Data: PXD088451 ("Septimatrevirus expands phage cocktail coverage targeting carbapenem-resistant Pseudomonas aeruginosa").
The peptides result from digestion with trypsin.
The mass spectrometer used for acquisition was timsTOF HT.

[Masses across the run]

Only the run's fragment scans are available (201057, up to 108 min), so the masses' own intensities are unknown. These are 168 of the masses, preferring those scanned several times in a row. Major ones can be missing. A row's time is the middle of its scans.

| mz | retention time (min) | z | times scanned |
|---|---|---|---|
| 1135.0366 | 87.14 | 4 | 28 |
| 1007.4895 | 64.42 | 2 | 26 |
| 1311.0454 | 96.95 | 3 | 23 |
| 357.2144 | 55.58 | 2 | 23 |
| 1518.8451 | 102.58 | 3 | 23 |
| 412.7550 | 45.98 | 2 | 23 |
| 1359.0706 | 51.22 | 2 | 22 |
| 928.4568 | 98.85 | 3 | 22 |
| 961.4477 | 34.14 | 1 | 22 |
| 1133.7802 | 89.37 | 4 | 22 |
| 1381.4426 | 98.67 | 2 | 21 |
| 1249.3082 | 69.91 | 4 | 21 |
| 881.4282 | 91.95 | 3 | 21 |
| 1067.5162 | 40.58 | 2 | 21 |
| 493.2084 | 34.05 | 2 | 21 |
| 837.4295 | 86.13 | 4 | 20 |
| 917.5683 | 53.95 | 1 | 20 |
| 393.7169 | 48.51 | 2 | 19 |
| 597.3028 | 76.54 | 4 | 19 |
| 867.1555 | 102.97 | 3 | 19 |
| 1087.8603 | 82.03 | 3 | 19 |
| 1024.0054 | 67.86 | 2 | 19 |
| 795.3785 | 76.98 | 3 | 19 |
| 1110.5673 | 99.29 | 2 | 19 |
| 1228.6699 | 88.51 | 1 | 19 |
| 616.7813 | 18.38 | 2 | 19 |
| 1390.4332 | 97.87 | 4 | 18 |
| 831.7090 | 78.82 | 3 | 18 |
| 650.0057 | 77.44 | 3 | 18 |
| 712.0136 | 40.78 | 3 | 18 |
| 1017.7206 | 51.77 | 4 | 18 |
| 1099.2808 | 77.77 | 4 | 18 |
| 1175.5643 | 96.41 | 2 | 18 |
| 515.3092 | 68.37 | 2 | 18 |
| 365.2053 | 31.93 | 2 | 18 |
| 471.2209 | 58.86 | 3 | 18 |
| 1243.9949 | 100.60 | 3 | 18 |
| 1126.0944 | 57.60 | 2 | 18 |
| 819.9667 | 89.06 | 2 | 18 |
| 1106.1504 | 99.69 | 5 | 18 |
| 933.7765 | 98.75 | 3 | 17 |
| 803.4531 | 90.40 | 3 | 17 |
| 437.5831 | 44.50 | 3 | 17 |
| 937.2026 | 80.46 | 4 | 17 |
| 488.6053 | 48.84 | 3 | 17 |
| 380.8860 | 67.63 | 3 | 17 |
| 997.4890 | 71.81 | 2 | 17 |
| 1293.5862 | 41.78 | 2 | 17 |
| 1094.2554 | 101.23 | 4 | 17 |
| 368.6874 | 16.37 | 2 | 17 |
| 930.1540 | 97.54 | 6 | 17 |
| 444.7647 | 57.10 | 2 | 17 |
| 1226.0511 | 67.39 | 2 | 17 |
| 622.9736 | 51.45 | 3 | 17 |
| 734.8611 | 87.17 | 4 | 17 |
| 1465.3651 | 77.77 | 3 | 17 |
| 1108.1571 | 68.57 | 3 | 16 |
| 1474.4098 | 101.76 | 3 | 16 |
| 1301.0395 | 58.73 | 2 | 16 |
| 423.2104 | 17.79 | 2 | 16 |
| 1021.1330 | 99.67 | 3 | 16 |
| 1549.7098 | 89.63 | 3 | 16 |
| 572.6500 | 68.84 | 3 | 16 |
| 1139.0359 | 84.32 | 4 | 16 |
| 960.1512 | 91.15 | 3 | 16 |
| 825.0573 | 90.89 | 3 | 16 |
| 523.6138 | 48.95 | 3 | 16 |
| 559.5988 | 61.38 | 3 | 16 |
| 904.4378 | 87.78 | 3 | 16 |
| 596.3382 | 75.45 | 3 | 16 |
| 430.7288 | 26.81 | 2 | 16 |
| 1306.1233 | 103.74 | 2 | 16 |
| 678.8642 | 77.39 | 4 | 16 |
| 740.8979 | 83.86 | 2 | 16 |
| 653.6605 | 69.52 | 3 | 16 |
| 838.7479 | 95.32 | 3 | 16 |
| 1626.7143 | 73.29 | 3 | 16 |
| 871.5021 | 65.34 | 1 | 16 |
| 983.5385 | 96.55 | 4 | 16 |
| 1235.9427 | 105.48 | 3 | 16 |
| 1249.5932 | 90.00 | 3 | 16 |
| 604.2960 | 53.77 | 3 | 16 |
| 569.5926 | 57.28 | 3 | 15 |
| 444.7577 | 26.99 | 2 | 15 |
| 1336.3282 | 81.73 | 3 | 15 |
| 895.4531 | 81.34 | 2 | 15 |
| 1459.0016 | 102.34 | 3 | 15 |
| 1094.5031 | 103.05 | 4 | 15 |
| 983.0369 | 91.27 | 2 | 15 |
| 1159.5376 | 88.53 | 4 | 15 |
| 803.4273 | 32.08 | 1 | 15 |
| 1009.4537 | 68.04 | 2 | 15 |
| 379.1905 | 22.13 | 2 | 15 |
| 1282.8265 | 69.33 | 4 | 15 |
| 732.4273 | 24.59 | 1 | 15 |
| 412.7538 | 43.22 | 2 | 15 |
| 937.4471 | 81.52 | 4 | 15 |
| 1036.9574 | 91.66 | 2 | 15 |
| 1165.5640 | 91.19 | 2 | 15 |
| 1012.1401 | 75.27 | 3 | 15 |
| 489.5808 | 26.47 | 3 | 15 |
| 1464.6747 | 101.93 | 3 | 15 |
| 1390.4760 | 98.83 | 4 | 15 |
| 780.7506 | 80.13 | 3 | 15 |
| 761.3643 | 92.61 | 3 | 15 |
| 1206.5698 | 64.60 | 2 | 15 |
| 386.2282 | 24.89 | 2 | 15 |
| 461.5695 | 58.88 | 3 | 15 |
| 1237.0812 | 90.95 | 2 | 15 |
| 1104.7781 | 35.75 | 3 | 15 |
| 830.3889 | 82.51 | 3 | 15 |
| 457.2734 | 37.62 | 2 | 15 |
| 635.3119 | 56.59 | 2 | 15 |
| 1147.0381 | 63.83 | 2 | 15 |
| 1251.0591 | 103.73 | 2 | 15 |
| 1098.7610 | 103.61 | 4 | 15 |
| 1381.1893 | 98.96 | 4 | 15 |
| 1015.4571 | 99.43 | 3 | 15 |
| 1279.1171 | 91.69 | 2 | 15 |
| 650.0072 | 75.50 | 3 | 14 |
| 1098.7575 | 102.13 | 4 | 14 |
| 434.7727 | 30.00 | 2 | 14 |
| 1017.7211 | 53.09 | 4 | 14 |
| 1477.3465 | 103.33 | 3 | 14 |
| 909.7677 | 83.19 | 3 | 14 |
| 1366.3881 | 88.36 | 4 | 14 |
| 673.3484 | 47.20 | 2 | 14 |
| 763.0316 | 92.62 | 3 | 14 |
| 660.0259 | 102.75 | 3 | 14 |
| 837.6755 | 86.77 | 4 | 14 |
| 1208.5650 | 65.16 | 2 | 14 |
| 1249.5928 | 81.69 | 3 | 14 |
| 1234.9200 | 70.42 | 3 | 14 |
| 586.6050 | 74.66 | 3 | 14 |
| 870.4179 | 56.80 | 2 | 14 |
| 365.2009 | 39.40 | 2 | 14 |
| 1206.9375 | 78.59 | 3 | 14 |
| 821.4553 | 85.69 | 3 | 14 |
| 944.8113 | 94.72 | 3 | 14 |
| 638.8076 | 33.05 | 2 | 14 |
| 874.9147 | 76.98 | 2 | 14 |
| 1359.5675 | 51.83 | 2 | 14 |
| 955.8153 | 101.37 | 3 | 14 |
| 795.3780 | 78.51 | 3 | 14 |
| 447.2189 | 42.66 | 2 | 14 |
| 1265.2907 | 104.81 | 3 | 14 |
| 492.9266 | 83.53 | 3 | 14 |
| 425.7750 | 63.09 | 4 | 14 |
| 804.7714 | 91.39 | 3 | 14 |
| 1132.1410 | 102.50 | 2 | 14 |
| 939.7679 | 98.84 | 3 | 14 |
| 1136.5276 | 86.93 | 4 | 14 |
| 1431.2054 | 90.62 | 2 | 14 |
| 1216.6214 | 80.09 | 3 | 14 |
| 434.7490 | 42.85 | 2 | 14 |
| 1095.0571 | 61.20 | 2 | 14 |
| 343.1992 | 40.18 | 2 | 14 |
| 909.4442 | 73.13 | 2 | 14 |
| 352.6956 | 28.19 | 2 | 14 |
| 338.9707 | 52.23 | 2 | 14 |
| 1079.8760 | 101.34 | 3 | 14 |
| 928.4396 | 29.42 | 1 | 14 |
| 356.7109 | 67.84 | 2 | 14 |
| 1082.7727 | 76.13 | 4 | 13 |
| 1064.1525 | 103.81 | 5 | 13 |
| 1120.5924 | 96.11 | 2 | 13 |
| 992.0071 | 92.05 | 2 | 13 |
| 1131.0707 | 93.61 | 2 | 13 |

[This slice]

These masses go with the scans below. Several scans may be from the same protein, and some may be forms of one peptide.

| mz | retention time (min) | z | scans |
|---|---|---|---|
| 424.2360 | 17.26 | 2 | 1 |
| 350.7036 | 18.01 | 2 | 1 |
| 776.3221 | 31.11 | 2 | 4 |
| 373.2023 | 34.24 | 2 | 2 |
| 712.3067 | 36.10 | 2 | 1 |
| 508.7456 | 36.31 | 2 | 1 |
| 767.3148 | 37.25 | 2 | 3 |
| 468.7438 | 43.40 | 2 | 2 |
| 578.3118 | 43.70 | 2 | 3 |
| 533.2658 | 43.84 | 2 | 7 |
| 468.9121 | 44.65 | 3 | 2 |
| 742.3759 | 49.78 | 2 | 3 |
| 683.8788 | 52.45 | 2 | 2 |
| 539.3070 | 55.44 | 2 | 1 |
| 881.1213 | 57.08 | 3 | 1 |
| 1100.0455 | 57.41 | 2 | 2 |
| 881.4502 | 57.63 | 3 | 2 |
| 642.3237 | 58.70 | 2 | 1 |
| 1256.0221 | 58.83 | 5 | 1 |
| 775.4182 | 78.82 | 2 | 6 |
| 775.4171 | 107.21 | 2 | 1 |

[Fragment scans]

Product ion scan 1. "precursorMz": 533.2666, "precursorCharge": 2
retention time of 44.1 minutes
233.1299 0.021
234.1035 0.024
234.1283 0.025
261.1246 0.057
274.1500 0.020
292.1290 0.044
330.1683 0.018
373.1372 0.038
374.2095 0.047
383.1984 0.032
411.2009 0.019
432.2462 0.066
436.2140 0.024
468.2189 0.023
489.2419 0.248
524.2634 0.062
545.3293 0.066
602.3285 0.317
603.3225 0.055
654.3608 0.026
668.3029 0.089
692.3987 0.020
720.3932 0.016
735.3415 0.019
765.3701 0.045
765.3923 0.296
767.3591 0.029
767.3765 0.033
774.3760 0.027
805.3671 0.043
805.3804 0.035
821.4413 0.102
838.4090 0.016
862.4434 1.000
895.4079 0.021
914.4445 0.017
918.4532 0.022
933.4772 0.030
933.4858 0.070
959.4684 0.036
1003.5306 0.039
Candidate peptides: {"MAPYLGAGER as its M+1 isotope": 0.99}
Peaks accounted for: int PY-28 = 233.1299 | int PY = 261.1246 | int PYL = 374.2095 | y7^2+ = 383.1984 | y5 = 489.2419 | y6 = 602.3285 | y7 = 765.3923 | y8 = 862.4434 | y9 = 933.4772

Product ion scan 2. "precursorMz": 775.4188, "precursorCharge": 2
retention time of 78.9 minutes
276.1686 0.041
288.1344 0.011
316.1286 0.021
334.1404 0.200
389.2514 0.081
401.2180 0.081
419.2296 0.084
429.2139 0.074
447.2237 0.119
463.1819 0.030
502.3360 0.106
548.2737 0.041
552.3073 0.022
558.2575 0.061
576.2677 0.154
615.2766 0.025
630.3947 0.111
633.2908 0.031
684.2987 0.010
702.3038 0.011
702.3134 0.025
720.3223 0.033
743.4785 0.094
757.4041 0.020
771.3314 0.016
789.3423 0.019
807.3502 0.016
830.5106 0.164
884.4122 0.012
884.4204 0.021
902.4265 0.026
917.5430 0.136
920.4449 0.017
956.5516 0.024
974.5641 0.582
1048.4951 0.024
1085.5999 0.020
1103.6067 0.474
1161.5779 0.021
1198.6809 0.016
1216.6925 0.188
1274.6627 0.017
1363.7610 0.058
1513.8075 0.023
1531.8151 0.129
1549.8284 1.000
Candidate peptides: {"EGFIEGSSLQLLTR": 0.99}
Peaks accounted for: y2 = 276.1686 | b3-18 = 316.1286 | b3 = 334.1404 | y3 = 389.2514 | a4 = 419.2296 | b4-18 = 429.2139 | b4 = 447.2237 | y4 = 502.3360 | a5 = 548.2737 | y10^2+ = 552.3073 | b5-18 = 558.2575 | b5 = 576.2677 | b6-18 = 615.2766 | y5 = 630.3947 | b6 = 633.2908 | b7-18 = 702.3134 | b7 = 720.3223 | y6 = 743.4785 | b8-18 = 789.3423 | b8 = 807.3502 | y7 = 830.5106 | b9-18 = 902.4265 | y8 = 917.5430 | b9 = 920.4449 | y9-18 = 956.5516 | y9 = 974.5641 | b10 = 1048.4951 | y10-18 = 1085.5999 | y10 = 1103.6067 | b11 = 1161.5779 | y11-18 = 1198.6809 | y11 = 1216.6925 | b12 = 1274.6627 | y12 = 1363.7610 | prec = 1549.8284

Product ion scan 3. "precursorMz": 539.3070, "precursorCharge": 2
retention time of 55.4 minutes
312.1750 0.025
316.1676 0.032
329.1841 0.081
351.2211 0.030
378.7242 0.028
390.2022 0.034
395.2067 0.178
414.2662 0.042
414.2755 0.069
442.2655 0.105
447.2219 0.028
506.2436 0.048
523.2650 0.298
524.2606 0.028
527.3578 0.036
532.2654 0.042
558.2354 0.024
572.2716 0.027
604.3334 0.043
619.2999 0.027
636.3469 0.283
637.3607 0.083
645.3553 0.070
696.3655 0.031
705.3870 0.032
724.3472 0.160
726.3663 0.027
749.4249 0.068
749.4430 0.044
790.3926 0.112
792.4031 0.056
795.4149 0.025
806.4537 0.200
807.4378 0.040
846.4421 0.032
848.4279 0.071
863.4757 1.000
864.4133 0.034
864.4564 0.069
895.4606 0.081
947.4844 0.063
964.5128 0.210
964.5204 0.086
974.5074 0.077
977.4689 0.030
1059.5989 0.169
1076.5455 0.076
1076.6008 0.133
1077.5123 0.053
Candidate peptides: {"LTGGLLQGYR": 0.99}
Peaks accounted for: b4 = 329.1841 | y3 = 395.2067 | b5 = 442.2655 | y4-17 = 506.2436 | y4 = 523.2650 | y5 = 636.3469 | y6 = 749.4249 | y7 = 806.4537 | y8-17 = 846.4421 | y8 = 863.4757 | y9-17 = 947.4844 | y9 = 964.5204
Looks chimeric with: HLVMDAGVGETLEGGK (3+), giving y4 = 390.2022 | y6 = 604.3334 | b7 = 724.3472 | y8 = 790.3926

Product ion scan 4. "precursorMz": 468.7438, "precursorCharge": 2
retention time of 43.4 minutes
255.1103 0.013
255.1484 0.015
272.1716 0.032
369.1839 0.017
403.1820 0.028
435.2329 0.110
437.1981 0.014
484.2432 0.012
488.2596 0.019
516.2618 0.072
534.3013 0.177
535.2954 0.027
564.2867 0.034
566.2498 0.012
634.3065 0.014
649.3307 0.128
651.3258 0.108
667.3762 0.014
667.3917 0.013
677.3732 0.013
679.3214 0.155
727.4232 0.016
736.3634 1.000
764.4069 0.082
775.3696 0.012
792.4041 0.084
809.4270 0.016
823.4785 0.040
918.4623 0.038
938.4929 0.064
Candidate peptides: {"SLSDVYPR": 0.99}
Peaks accounted for: y2-17 = 255.1484 | y2 = 272.1716 | b4 = 403.1820 | y3 = 435.2329 | b5-18 = 484.2432 | y4 = 534.3013 | y5 = 649.3307 | y6 = 736.3634

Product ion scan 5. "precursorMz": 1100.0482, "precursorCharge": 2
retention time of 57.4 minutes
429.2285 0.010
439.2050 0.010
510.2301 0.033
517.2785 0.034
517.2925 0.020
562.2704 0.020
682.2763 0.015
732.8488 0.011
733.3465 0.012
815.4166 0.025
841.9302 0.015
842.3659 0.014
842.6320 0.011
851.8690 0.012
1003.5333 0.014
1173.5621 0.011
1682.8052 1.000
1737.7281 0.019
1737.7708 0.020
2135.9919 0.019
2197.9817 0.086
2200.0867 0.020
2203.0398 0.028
Candidate peptides: unassigned

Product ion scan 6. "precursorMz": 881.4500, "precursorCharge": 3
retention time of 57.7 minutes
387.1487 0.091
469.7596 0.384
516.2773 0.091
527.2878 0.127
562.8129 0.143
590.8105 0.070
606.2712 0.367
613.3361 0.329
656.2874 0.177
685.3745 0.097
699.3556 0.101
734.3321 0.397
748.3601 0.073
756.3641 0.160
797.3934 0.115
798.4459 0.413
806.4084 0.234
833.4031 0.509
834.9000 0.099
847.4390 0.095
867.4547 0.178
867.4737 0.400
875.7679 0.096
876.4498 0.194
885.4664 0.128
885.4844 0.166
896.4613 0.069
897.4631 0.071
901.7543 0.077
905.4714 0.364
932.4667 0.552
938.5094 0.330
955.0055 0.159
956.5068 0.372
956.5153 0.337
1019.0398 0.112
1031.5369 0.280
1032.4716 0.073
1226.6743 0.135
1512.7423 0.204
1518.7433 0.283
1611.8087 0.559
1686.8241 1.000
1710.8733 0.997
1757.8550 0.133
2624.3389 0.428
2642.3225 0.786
Candidate peptides: {"RVNSEVLSAPATN[Deamidated]GDVVVVQTQDDK": 0.95}
Peaks accounted for: b9-18^2+ = 469.7596 | y9^2+ = 516.2773 | b10^2+ = 527.2878 | b11^2+ = 562.8129 | y5 = 606.2712 | b12^2+ = 613.3361 | b6 = 685.3745 | b14^2+ = 699.3556 | y6 = 734.3321 | b15-17^2+ = 748.3601 | b16-18^2+ = 797.3934 | b7 = 798.4459 | b16^2+ = 806.4084 | y7 = 833.4031 | y16-18^2+ = 834.9000 | b17-17^2+ = 847.4390 | b8-18 = 867.4737 | prec-17^3+ = 875.7679 | b8 = 885.4844 | b18-18^2+ = 896.4613 | b18^2+ = 905.4714 | y8 = 932.4667 | b9-18 = 938.5094 | b19^2+ = 955.0055 | b9 = 956.5153 | b20^2+ = 1019.0398 | y9 = 1031.5369 | b15 = 1512.7423 | y14 = 1518.7433 | b16 = 1611.8087 | y16 = 1686.8241 | b17 = 1710.8733 | y17 = 1757.8550 | prec = 2642.3225

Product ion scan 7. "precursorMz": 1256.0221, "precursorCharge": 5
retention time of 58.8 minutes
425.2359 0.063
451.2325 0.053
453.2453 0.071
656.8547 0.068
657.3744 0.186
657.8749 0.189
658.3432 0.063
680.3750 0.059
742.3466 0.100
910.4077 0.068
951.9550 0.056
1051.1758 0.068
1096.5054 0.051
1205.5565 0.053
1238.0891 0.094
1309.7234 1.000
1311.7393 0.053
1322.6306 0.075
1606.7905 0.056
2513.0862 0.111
Candidate peptides: unassigned

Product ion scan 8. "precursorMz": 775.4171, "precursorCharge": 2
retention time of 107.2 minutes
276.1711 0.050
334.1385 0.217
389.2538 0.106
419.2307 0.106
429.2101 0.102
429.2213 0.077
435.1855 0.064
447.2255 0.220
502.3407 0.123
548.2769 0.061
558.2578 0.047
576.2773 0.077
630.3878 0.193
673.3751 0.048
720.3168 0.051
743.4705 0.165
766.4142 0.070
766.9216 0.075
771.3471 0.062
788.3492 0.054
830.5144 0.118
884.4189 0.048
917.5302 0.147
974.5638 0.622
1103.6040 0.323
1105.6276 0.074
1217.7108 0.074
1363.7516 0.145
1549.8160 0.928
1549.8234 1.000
The same precursor as scan 2, but 28 min later. The peaks in common include that scan's y4, y5, y6, y7, y8, y9, y10 and y12.
Candidate peptides: {"EGFIEGSSLQLLTR": 0.99}
Peaks accounted for: y2 = 276.1711 | b3 = 334.1385 | y3 = 389.2538 | a4 = 419.2307 | b4-18 = 429.2101 | b4 = 447.2255 | y4 = 502.3407 | b5-18 = 558.2578 | b5 = 576.2773 | y5 = 630.3878 | y12-18^2+ = 673.3751 | b7 = 720.3168 | y6 = 743.4705 | prec-18^2+ = 766.4142 | prec-18^2+ isotope = 766.9216 | y7 = 830.5144 | y8 = 917.5302 | y9 = 974.5638 | y10 = 1103.6040 | y12 = 1363.7516 | prec = 1549.8234

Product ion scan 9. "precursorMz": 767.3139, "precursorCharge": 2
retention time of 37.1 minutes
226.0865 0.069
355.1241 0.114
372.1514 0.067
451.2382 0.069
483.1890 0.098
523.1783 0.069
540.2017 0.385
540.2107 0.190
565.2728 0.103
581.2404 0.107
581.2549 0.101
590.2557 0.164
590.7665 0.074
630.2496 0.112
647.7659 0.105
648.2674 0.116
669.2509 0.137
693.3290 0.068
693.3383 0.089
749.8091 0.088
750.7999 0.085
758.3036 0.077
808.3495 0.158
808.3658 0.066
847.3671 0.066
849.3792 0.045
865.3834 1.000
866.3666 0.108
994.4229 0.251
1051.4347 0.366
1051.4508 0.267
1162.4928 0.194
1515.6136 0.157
Candidate peptides: {"ANADE[Dehydrated]GEGDQNEFR": 0.90}
Peaks accounted for: b4-17 = 355.1241 | b4 = 372.1514 | y3 = 451.2382 | b5 = 483.1890 | b6-17 = 523.1783 | b6 = 540.2017 | y4 = 565.2728 | y11-18^2+ = 630.2496 | b7 = 669.2509 | y5 = 693.3290 | prec-18^2+ = 758.3036 | y6 = 808.3658 | y7-18 = 847.3671 | y7 = 865.3834 | y8 = 994.4229 | y9 = 1051.4508 | y10 = 1162.4928

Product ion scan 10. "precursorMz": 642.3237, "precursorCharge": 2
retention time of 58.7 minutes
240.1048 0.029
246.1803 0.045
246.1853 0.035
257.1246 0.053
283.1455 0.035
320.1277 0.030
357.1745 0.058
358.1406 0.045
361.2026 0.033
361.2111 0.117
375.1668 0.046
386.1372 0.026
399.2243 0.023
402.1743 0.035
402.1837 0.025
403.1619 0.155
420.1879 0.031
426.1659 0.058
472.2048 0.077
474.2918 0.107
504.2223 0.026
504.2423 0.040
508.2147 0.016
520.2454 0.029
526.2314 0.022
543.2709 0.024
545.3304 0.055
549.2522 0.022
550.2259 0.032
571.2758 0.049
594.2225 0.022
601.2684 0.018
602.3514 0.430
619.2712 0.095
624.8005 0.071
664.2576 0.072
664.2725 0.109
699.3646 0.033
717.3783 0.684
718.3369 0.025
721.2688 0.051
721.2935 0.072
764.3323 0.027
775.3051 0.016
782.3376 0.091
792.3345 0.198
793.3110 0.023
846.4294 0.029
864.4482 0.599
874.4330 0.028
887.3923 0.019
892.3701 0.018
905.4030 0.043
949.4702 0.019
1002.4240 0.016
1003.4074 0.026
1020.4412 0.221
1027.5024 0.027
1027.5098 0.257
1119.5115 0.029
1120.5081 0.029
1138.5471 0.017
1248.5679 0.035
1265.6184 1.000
Candidate peptides: {"QQYFDGALDVK": 0.99}
Peaks accounted for: y2 = 246.1803 | b2 = 257.1246 | int DGAL = 357.1745 | y3 = 361.2111 | int ALDV = 399.2243 | b3-18 = 402.1743 | b3-17 = 403.1619 | b3 = 420.1879 | int YFD = 426.1659 | y4 = 474.2918 | y5 = 545.3304 | b4-17 = 550.2259 | y6 = 602.3514 | b5-18 = 664.2725 | y7-18 = 699.3646 | y7 = 717.3783 | b6-18 = 721.2935 | b7-18 = 792.3345 | b7-17 = 793.3110 | y8-18 = 846.4294 | y8 = 864.4482 | b9-18 = 1020.4412 | y9 = 1027.5098 | b10-18 = 1119.5115 | b10-18 isotope = 1120.5081 | y10-17 = 1138.5471

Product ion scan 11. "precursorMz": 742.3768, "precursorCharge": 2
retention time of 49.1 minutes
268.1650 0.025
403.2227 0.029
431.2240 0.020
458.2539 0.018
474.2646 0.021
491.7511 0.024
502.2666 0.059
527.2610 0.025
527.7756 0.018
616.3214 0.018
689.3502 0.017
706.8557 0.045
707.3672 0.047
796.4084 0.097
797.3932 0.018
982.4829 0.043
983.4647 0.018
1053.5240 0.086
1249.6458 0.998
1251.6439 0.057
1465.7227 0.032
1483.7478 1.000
Candidate peptides: {"AYPVAWGQHAVER": 0.99}
Peaks accounted for: int PVA = 268.1650 | y3 = 403.2227 | b4 = 431.2240 | y4 = 474.2646 | y8^2+ = 491.7511 | b5 = 502.2666 | y9^2+ = 527.2610 | y11-18^2+ = 616.3214 | y12^2+ = 706.8557 | y7 = 796.4084 | y8 = 982.4829 | y9 = 1053.5240 | y11 = 1249.6458 | prec = 1483.7478

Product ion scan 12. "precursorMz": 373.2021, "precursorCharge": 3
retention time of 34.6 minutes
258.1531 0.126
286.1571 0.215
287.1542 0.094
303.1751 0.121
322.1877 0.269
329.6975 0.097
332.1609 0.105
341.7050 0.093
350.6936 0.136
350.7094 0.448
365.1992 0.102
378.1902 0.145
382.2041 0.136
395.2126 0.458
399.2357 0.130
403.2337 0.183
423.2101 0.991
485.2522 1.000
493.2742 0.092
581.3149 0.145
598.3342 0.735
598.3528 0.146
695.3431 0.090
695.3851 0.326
Candidate peptides: {"REHPIYFR": 0.85}
Peaks accounted for: a2 = 258.1531 | y2 = 322.1877 | a3 = 395.2126 | b3 = 423.2101 | y3 = 485.2522 | y4-17 = 581.3149 | y4 = 598.3342 | y5 = 695.3851

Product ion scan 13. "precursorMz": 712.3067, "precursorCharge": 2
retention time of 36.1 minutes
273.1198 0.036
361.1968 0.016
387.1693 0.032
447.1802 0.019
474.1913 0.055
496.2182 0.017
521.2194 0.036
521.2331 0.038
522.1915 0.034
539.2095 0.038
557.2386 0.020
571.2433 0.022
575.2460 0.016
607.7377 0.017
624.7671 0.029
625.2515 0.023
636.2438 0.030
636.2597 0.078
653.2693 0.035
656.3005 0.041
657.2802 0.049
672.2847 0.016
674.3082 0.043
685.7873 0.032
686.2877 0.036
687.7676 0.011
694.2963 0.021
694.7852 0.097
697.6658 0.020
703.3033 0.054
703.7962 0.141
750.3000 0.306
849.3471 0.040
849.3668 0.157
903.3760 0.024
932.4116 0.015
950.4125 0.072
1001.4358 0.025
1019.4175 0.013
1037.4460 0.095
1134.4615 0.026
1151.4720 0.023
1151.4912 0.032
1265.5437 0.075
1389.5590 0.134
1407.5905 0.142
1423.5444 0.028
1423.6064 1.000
Candidate peptides: {"TGNNSTVNDC[Carbamidomethyl]WR": 0.99}
Peaks accounted for: b3 = 273.1198 | y2 = 361.1968 | b4 = 387.1693 | b5 = 474.1913 | y3 = 521.2331 | b6-18 = 557.2386 | b6 = 575.2460 | y10-17^2+ = 624.7671 | y4 = 636.2597 | y11-17^2+ = 653.2693 | b7-18 = 656.3005 | b7-17 = 657.2802 | b7 = 674.3082 | prec-18^2+ = 703.3033 | prec-17^2+ = 703.7962 | y5 = 750.3000 | y6 = 849.3668 | b9 = 903.3760 | y7-18 = 932.4116 | y7 = 950.4125 | y8-18 = 1019.4175 | y8 = 1037.4460 | y9-17 = 1134.4615 | y9 = 1151.4912 | y10 = 1265.5437 | prec = 1423.6064

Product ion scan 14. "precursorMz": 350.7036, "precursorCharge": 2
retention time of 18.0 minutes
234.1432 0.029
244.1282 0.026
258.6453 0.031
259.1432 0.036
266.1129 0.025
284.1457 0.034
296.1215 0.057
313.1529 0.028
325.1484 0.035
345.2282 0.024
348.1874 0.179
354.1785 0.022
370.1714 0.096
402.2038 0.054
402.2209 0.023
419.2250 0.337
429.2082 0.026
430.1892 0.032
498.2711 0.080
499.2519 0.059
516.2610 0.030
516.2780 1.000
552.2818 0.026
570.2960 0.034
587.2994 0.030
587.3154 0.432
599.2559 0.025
Candidate peptides: {"IAPANSK": 0.99}
Peaks accounted for: y2 = 234.1432 | y5^2+ = 258.6453 | y3 = 348.1874 | int APAN = 354.1785 | int PANS = 370.1714 | y4 = 419.2250 | y5-18 = 498.2711 | y5-17 = 499.2519 | y5 = 516.2780 | y6 = 587.3154

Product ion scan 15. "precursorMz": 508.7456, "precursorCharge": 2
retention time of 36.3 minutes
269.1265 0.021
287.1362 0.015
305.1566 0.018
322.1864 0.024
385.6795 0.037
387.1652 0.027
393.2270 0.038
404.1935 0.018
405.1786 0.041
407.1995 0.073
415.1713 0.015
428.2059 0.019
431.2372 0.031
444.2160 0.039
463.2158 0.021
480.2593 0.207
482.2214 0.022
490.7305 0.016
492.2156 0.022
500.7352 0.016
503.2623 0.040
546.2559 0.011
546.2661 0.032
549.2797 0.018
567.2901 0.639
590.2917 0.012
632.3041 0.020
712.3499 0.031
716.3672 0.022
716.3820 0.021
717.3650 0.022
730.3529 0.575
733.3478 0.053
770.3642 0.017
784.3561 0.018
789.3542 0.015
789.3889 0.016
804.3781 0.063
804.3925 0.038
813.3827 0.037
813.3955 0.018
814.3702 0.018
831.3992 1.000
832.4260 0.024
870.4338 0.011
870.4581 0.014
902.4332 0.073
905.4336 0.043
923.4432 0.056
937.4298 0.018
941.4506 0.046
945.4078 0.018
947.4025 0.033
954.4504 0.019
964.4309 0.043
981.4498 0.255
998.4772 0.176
Candidate peptides: {"GQTYSSAFR": 0.99}
Peaks accounted for: b3-18 = 269.1265 | b3 = 287.1362 | y2-17 = 305.1566 | y2 = 322.1864 | y3 = 393.2270 | y7-18^2+ = 407.1995 | y4 = 480.2593 | y5-18 = 549.2797 | y5 = 567.2901 | y6-18 = 712.3499 | y6 = 730.3529 | y7-18 = 813.3827 | y7-17 = 814.3702 | y7 = 831.3992 | y8-18 = 941.4506
Looks chimeric with: IADGLDAANR (2+), giving y4 = 431.2372 | y5 = 546.2661 | y7 = 716.3672 | y9 = 902.4332

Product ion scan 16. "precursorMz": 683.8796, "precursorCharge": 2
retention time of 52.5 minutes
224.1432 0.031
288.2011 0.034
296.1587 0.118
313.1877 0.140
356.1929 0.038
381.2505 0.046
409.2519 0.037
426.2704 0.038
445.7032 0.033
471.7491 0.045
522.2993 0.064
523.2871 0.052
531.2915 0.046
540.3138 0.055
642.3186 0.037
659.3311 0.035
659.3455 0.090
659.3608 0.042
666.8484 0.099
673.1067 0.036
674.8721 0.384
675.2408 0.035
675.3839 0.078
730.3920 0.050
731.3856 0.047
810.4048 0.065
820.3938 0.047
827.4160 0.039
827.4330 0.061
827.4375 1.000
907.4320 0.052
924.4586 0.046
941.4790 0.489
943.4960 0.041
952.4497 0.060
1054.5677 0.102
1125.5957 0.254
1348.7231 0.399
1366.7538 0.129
Candidate peptides: {"QIALNPAQQDLR": 0.99}
Peaks accounted for: b2-18 = 224.1432 | y2 = 288.2011 | b3-17 = 296.1587 | b3 = 313.1877 | b4 = 426.2704 | b5-18 = 522.2993 | b5-17 = 523.2871 | y4 = 531.2915 | b5 = 540.3138 | y5-17 = 642.3186 | y5 = 659.3455 | prec-18^2+ = 674.8721 | y6 = 730.3920 | y7-17 = 810.4048 | y7 = 827.4375 | y8-17 = 924.4586 | y8 = 941.4790 | y9 = 1054.5677 | y10 = 1125.5957

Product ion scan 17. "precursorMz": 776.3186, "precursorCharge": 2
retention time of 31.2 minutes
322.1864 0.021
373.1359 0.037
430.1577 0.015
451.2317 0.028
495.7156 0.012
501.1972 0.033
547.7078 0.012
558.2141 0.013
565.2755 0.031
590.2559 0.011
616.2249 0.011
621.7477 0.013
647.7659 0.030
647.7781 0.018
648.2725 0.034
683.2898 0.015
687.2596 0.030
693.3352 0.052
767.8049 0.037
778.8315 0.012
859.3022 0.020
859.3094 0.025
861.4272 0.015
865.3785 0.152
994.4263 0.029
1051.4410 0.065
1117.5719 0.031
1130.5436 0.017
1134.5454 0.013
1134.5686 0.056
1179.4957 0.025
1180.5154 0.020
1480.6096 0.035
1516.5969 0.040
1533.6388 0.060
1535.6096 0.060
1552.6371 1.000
Compared with scan 9, this peptide measures about 18.01 Da heavier. The peaks in common include scan 9's y3, y4, y5, y7, y8 and y9. Shifted by that mass: scan 9's b5 to 501.1972, b6 to 558.2141, b7 to 687.2596.
Candidate peptides: {"ANADEGEGDQNEFR": 0.99}
Peaks accounted for: y2 = 322.1864 | int ADEG = 373.1359 | int NADE = 430.1577 | y3 = 451.2317 | b5 = 501.1972 | b6 = 558.2141 | y4 = 565.2755 | y11^2+ = 648.2725 | b7 = 687.2596 | y5 = 693.3352 | prec-17^2+ = 767.8049 | b9 = 859.3094 | y7 = 865.3785 | y8 = 994.4263 | y9 = 1051.4410 | y13 = 1480.6096

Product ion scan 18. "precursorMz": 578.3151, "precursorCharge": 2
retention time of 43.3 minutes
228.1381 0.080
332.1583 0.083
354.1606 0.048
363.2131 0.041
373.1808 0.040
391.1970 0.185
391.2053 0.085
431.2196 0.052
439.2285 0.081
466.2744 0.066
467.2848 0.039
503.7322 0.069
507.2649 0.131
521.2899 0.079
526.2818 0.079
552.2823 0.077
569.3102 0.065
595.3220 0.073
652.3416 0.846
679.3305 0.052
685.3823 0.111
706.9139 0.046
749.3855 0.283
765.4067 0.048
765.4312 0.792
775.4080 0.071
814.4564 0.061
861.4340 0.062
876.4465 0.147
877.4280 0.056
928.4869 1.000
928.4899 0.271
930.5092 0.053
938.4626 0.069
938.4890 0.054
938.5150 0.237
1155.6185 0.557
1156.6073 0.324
Candidate peptides: {"NIYLGEYKR": 0.99}
Peaks accounted for: b2 = 228.1381 | b3-18 = 373.1808 | b3 = 391.1970 | y3 = 466.2744 | y8^2+ = 521.2899 | prec-18^2+ = 569.3102 | y4 = 595.3220 | y5 = 652.3416 | y6 = 765.4312 | y7 = 928.4899 | prec = 1155.6185

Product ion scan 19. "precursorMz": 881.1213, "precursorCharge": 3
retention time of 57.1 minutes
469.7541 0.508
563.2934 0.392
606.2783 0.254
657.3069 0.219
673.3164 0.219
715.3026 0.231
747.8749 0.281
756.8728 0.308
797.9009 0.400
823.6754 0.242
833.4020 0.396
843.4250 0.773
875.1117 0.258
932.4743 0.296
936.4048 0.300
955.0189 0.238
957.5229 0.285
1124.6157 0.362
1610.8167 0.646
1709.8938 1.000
Against scan 6, the neutral mass is about 0.99 Da lighter. Shared peaks include scan 6's y5, y7 and y8. Moved by the same mass: scan 6's b16 to 1610.8167, b17 to 1709.8938.
Candidate peptides: {"RVNSEVLSAPATNGDVVVVQTQDDK": 0.90}
Peaks accounted for: b9-18^2+ = 469.7541 | y5 = 606.2783 | b15-17^2+ = 747.8749 | y7 = 833.4020 | y16^2+ = 843.4250 | prec-18^3+ = 875.1117 | y8 = 932.4743 | b11 = 1124.6157 | b16 = 1610.8167 | b17 = 1709.8938

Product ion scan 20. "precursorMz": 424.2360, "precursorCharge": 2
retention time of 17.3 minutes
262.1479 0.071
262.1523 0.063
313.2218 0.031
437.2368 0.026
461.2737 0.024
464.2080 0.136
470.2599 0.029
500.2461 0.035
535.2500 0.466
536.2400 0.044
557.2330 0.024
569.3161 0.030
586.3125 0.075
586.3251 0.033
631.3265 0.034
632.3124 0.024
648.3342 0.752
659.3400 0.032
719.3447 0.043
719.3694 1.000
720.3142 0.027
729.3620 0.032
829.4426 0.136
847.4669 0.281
Candidate peptides: {"KALASDSR": 0.99}
Peaks accounted for: y2 = 262.1523 | b3 = 313.2218 | y4 = 464.2080 | y5 = 535.2500 | b6 = 586.3251 | y6 = 648.3342 | y7 = 719.3694 | prec = 847.4669

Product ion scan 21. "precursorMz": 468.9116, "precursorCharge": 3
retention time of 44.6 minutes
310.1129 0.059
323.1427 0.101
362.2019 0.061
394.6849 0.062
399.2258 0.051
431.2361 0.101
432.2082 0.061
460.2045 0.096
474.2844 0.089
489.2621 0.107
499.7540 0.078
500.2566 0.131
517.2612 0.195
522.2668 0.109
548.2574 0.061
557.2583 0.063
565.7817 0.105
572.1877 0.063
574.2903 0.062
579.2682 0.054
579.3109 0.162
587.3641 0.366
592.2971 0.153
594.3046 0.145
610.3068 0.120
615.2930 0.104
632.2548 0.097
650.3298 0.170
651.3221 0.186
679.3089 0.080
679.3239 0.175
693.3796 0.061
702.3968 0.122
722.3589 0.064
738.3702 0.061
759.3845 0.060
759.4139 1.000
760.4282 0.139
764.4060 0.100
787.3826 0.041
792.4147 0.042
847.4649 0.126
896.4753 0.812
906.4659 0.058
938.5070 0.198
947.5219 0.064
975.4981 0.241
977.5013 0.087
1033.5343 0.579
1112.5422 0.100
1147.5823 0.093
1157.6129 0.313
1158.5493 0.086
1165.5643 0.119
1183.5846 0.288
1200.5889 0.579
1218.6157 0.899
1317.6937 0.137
Candidate peptides: {"SVANHHGDLLWR": 0.99}
Peaks accounted for: int HGD = 310.1129 | int GDLL = 399.2258 | int ANHH = 460.2045 | y3 = 474.2844 | y8^2+ = 517.2612 | y9-17^2+ = 565.7817 | y9^2+ = 574.2903 | y4 = 587.3641 | y11-18^2+ = 650.3298 | y5 = 702.3968 | y6 = 759.4139 | y7 = 896.4753 | y8 = 1033.5343 | y9 = 1147.5823 | y10-18 = 1200.5889 | y10 = 1218.6157 | y11 = 1317.6937

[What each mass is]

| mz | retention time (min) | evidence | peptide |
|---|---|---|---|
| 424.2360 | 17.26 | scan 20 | KALASDSR |
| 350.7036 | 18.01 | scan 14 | IAPANSK |
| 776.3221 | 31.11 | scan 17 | ANADEGEGDQNEFR |
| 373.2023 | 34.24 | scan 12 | REHPIYFR |
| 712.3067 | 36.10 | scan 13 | TGNNSTVNDC[Carbamidomethyl]WR |
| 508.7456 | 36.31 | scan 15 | GQTYSSAFR |
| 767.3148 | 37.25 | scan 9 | ANADE[Dehydrated]GEGDQNEFR |
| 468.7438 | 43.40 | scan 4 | SLSDVYPR |
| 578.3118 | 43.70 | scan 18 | NIYLGEYKR |
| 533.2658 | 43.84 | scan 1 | MAPYLGAGER as its M+1 isotope |
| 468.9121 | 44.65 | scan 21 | SVANHHGDLLWR |
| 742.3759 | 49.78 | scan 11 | AYPVAWGQHAVER |
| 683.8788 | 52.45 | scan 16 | QIALNPAQQDLR |
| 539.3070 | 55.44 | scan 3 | LTGGLLQGYR |
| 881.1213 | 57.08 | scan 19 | RVNSEVLSAPATNGDVVVVQTQDDK |
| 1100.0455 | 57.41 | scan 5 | unknown |
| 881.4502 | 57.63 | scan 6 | RVNSEVLSAPATN[Deamidated]GDVVVVQTQDDK |
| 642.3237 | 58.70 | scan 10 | QQYFDGALDVK |
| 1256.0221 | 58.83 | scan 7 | unknown |
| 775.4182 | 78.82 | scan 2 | EGFIEGSSLQLLTR |
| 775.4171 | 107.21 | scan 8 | EGFIEGSSLQLLTR |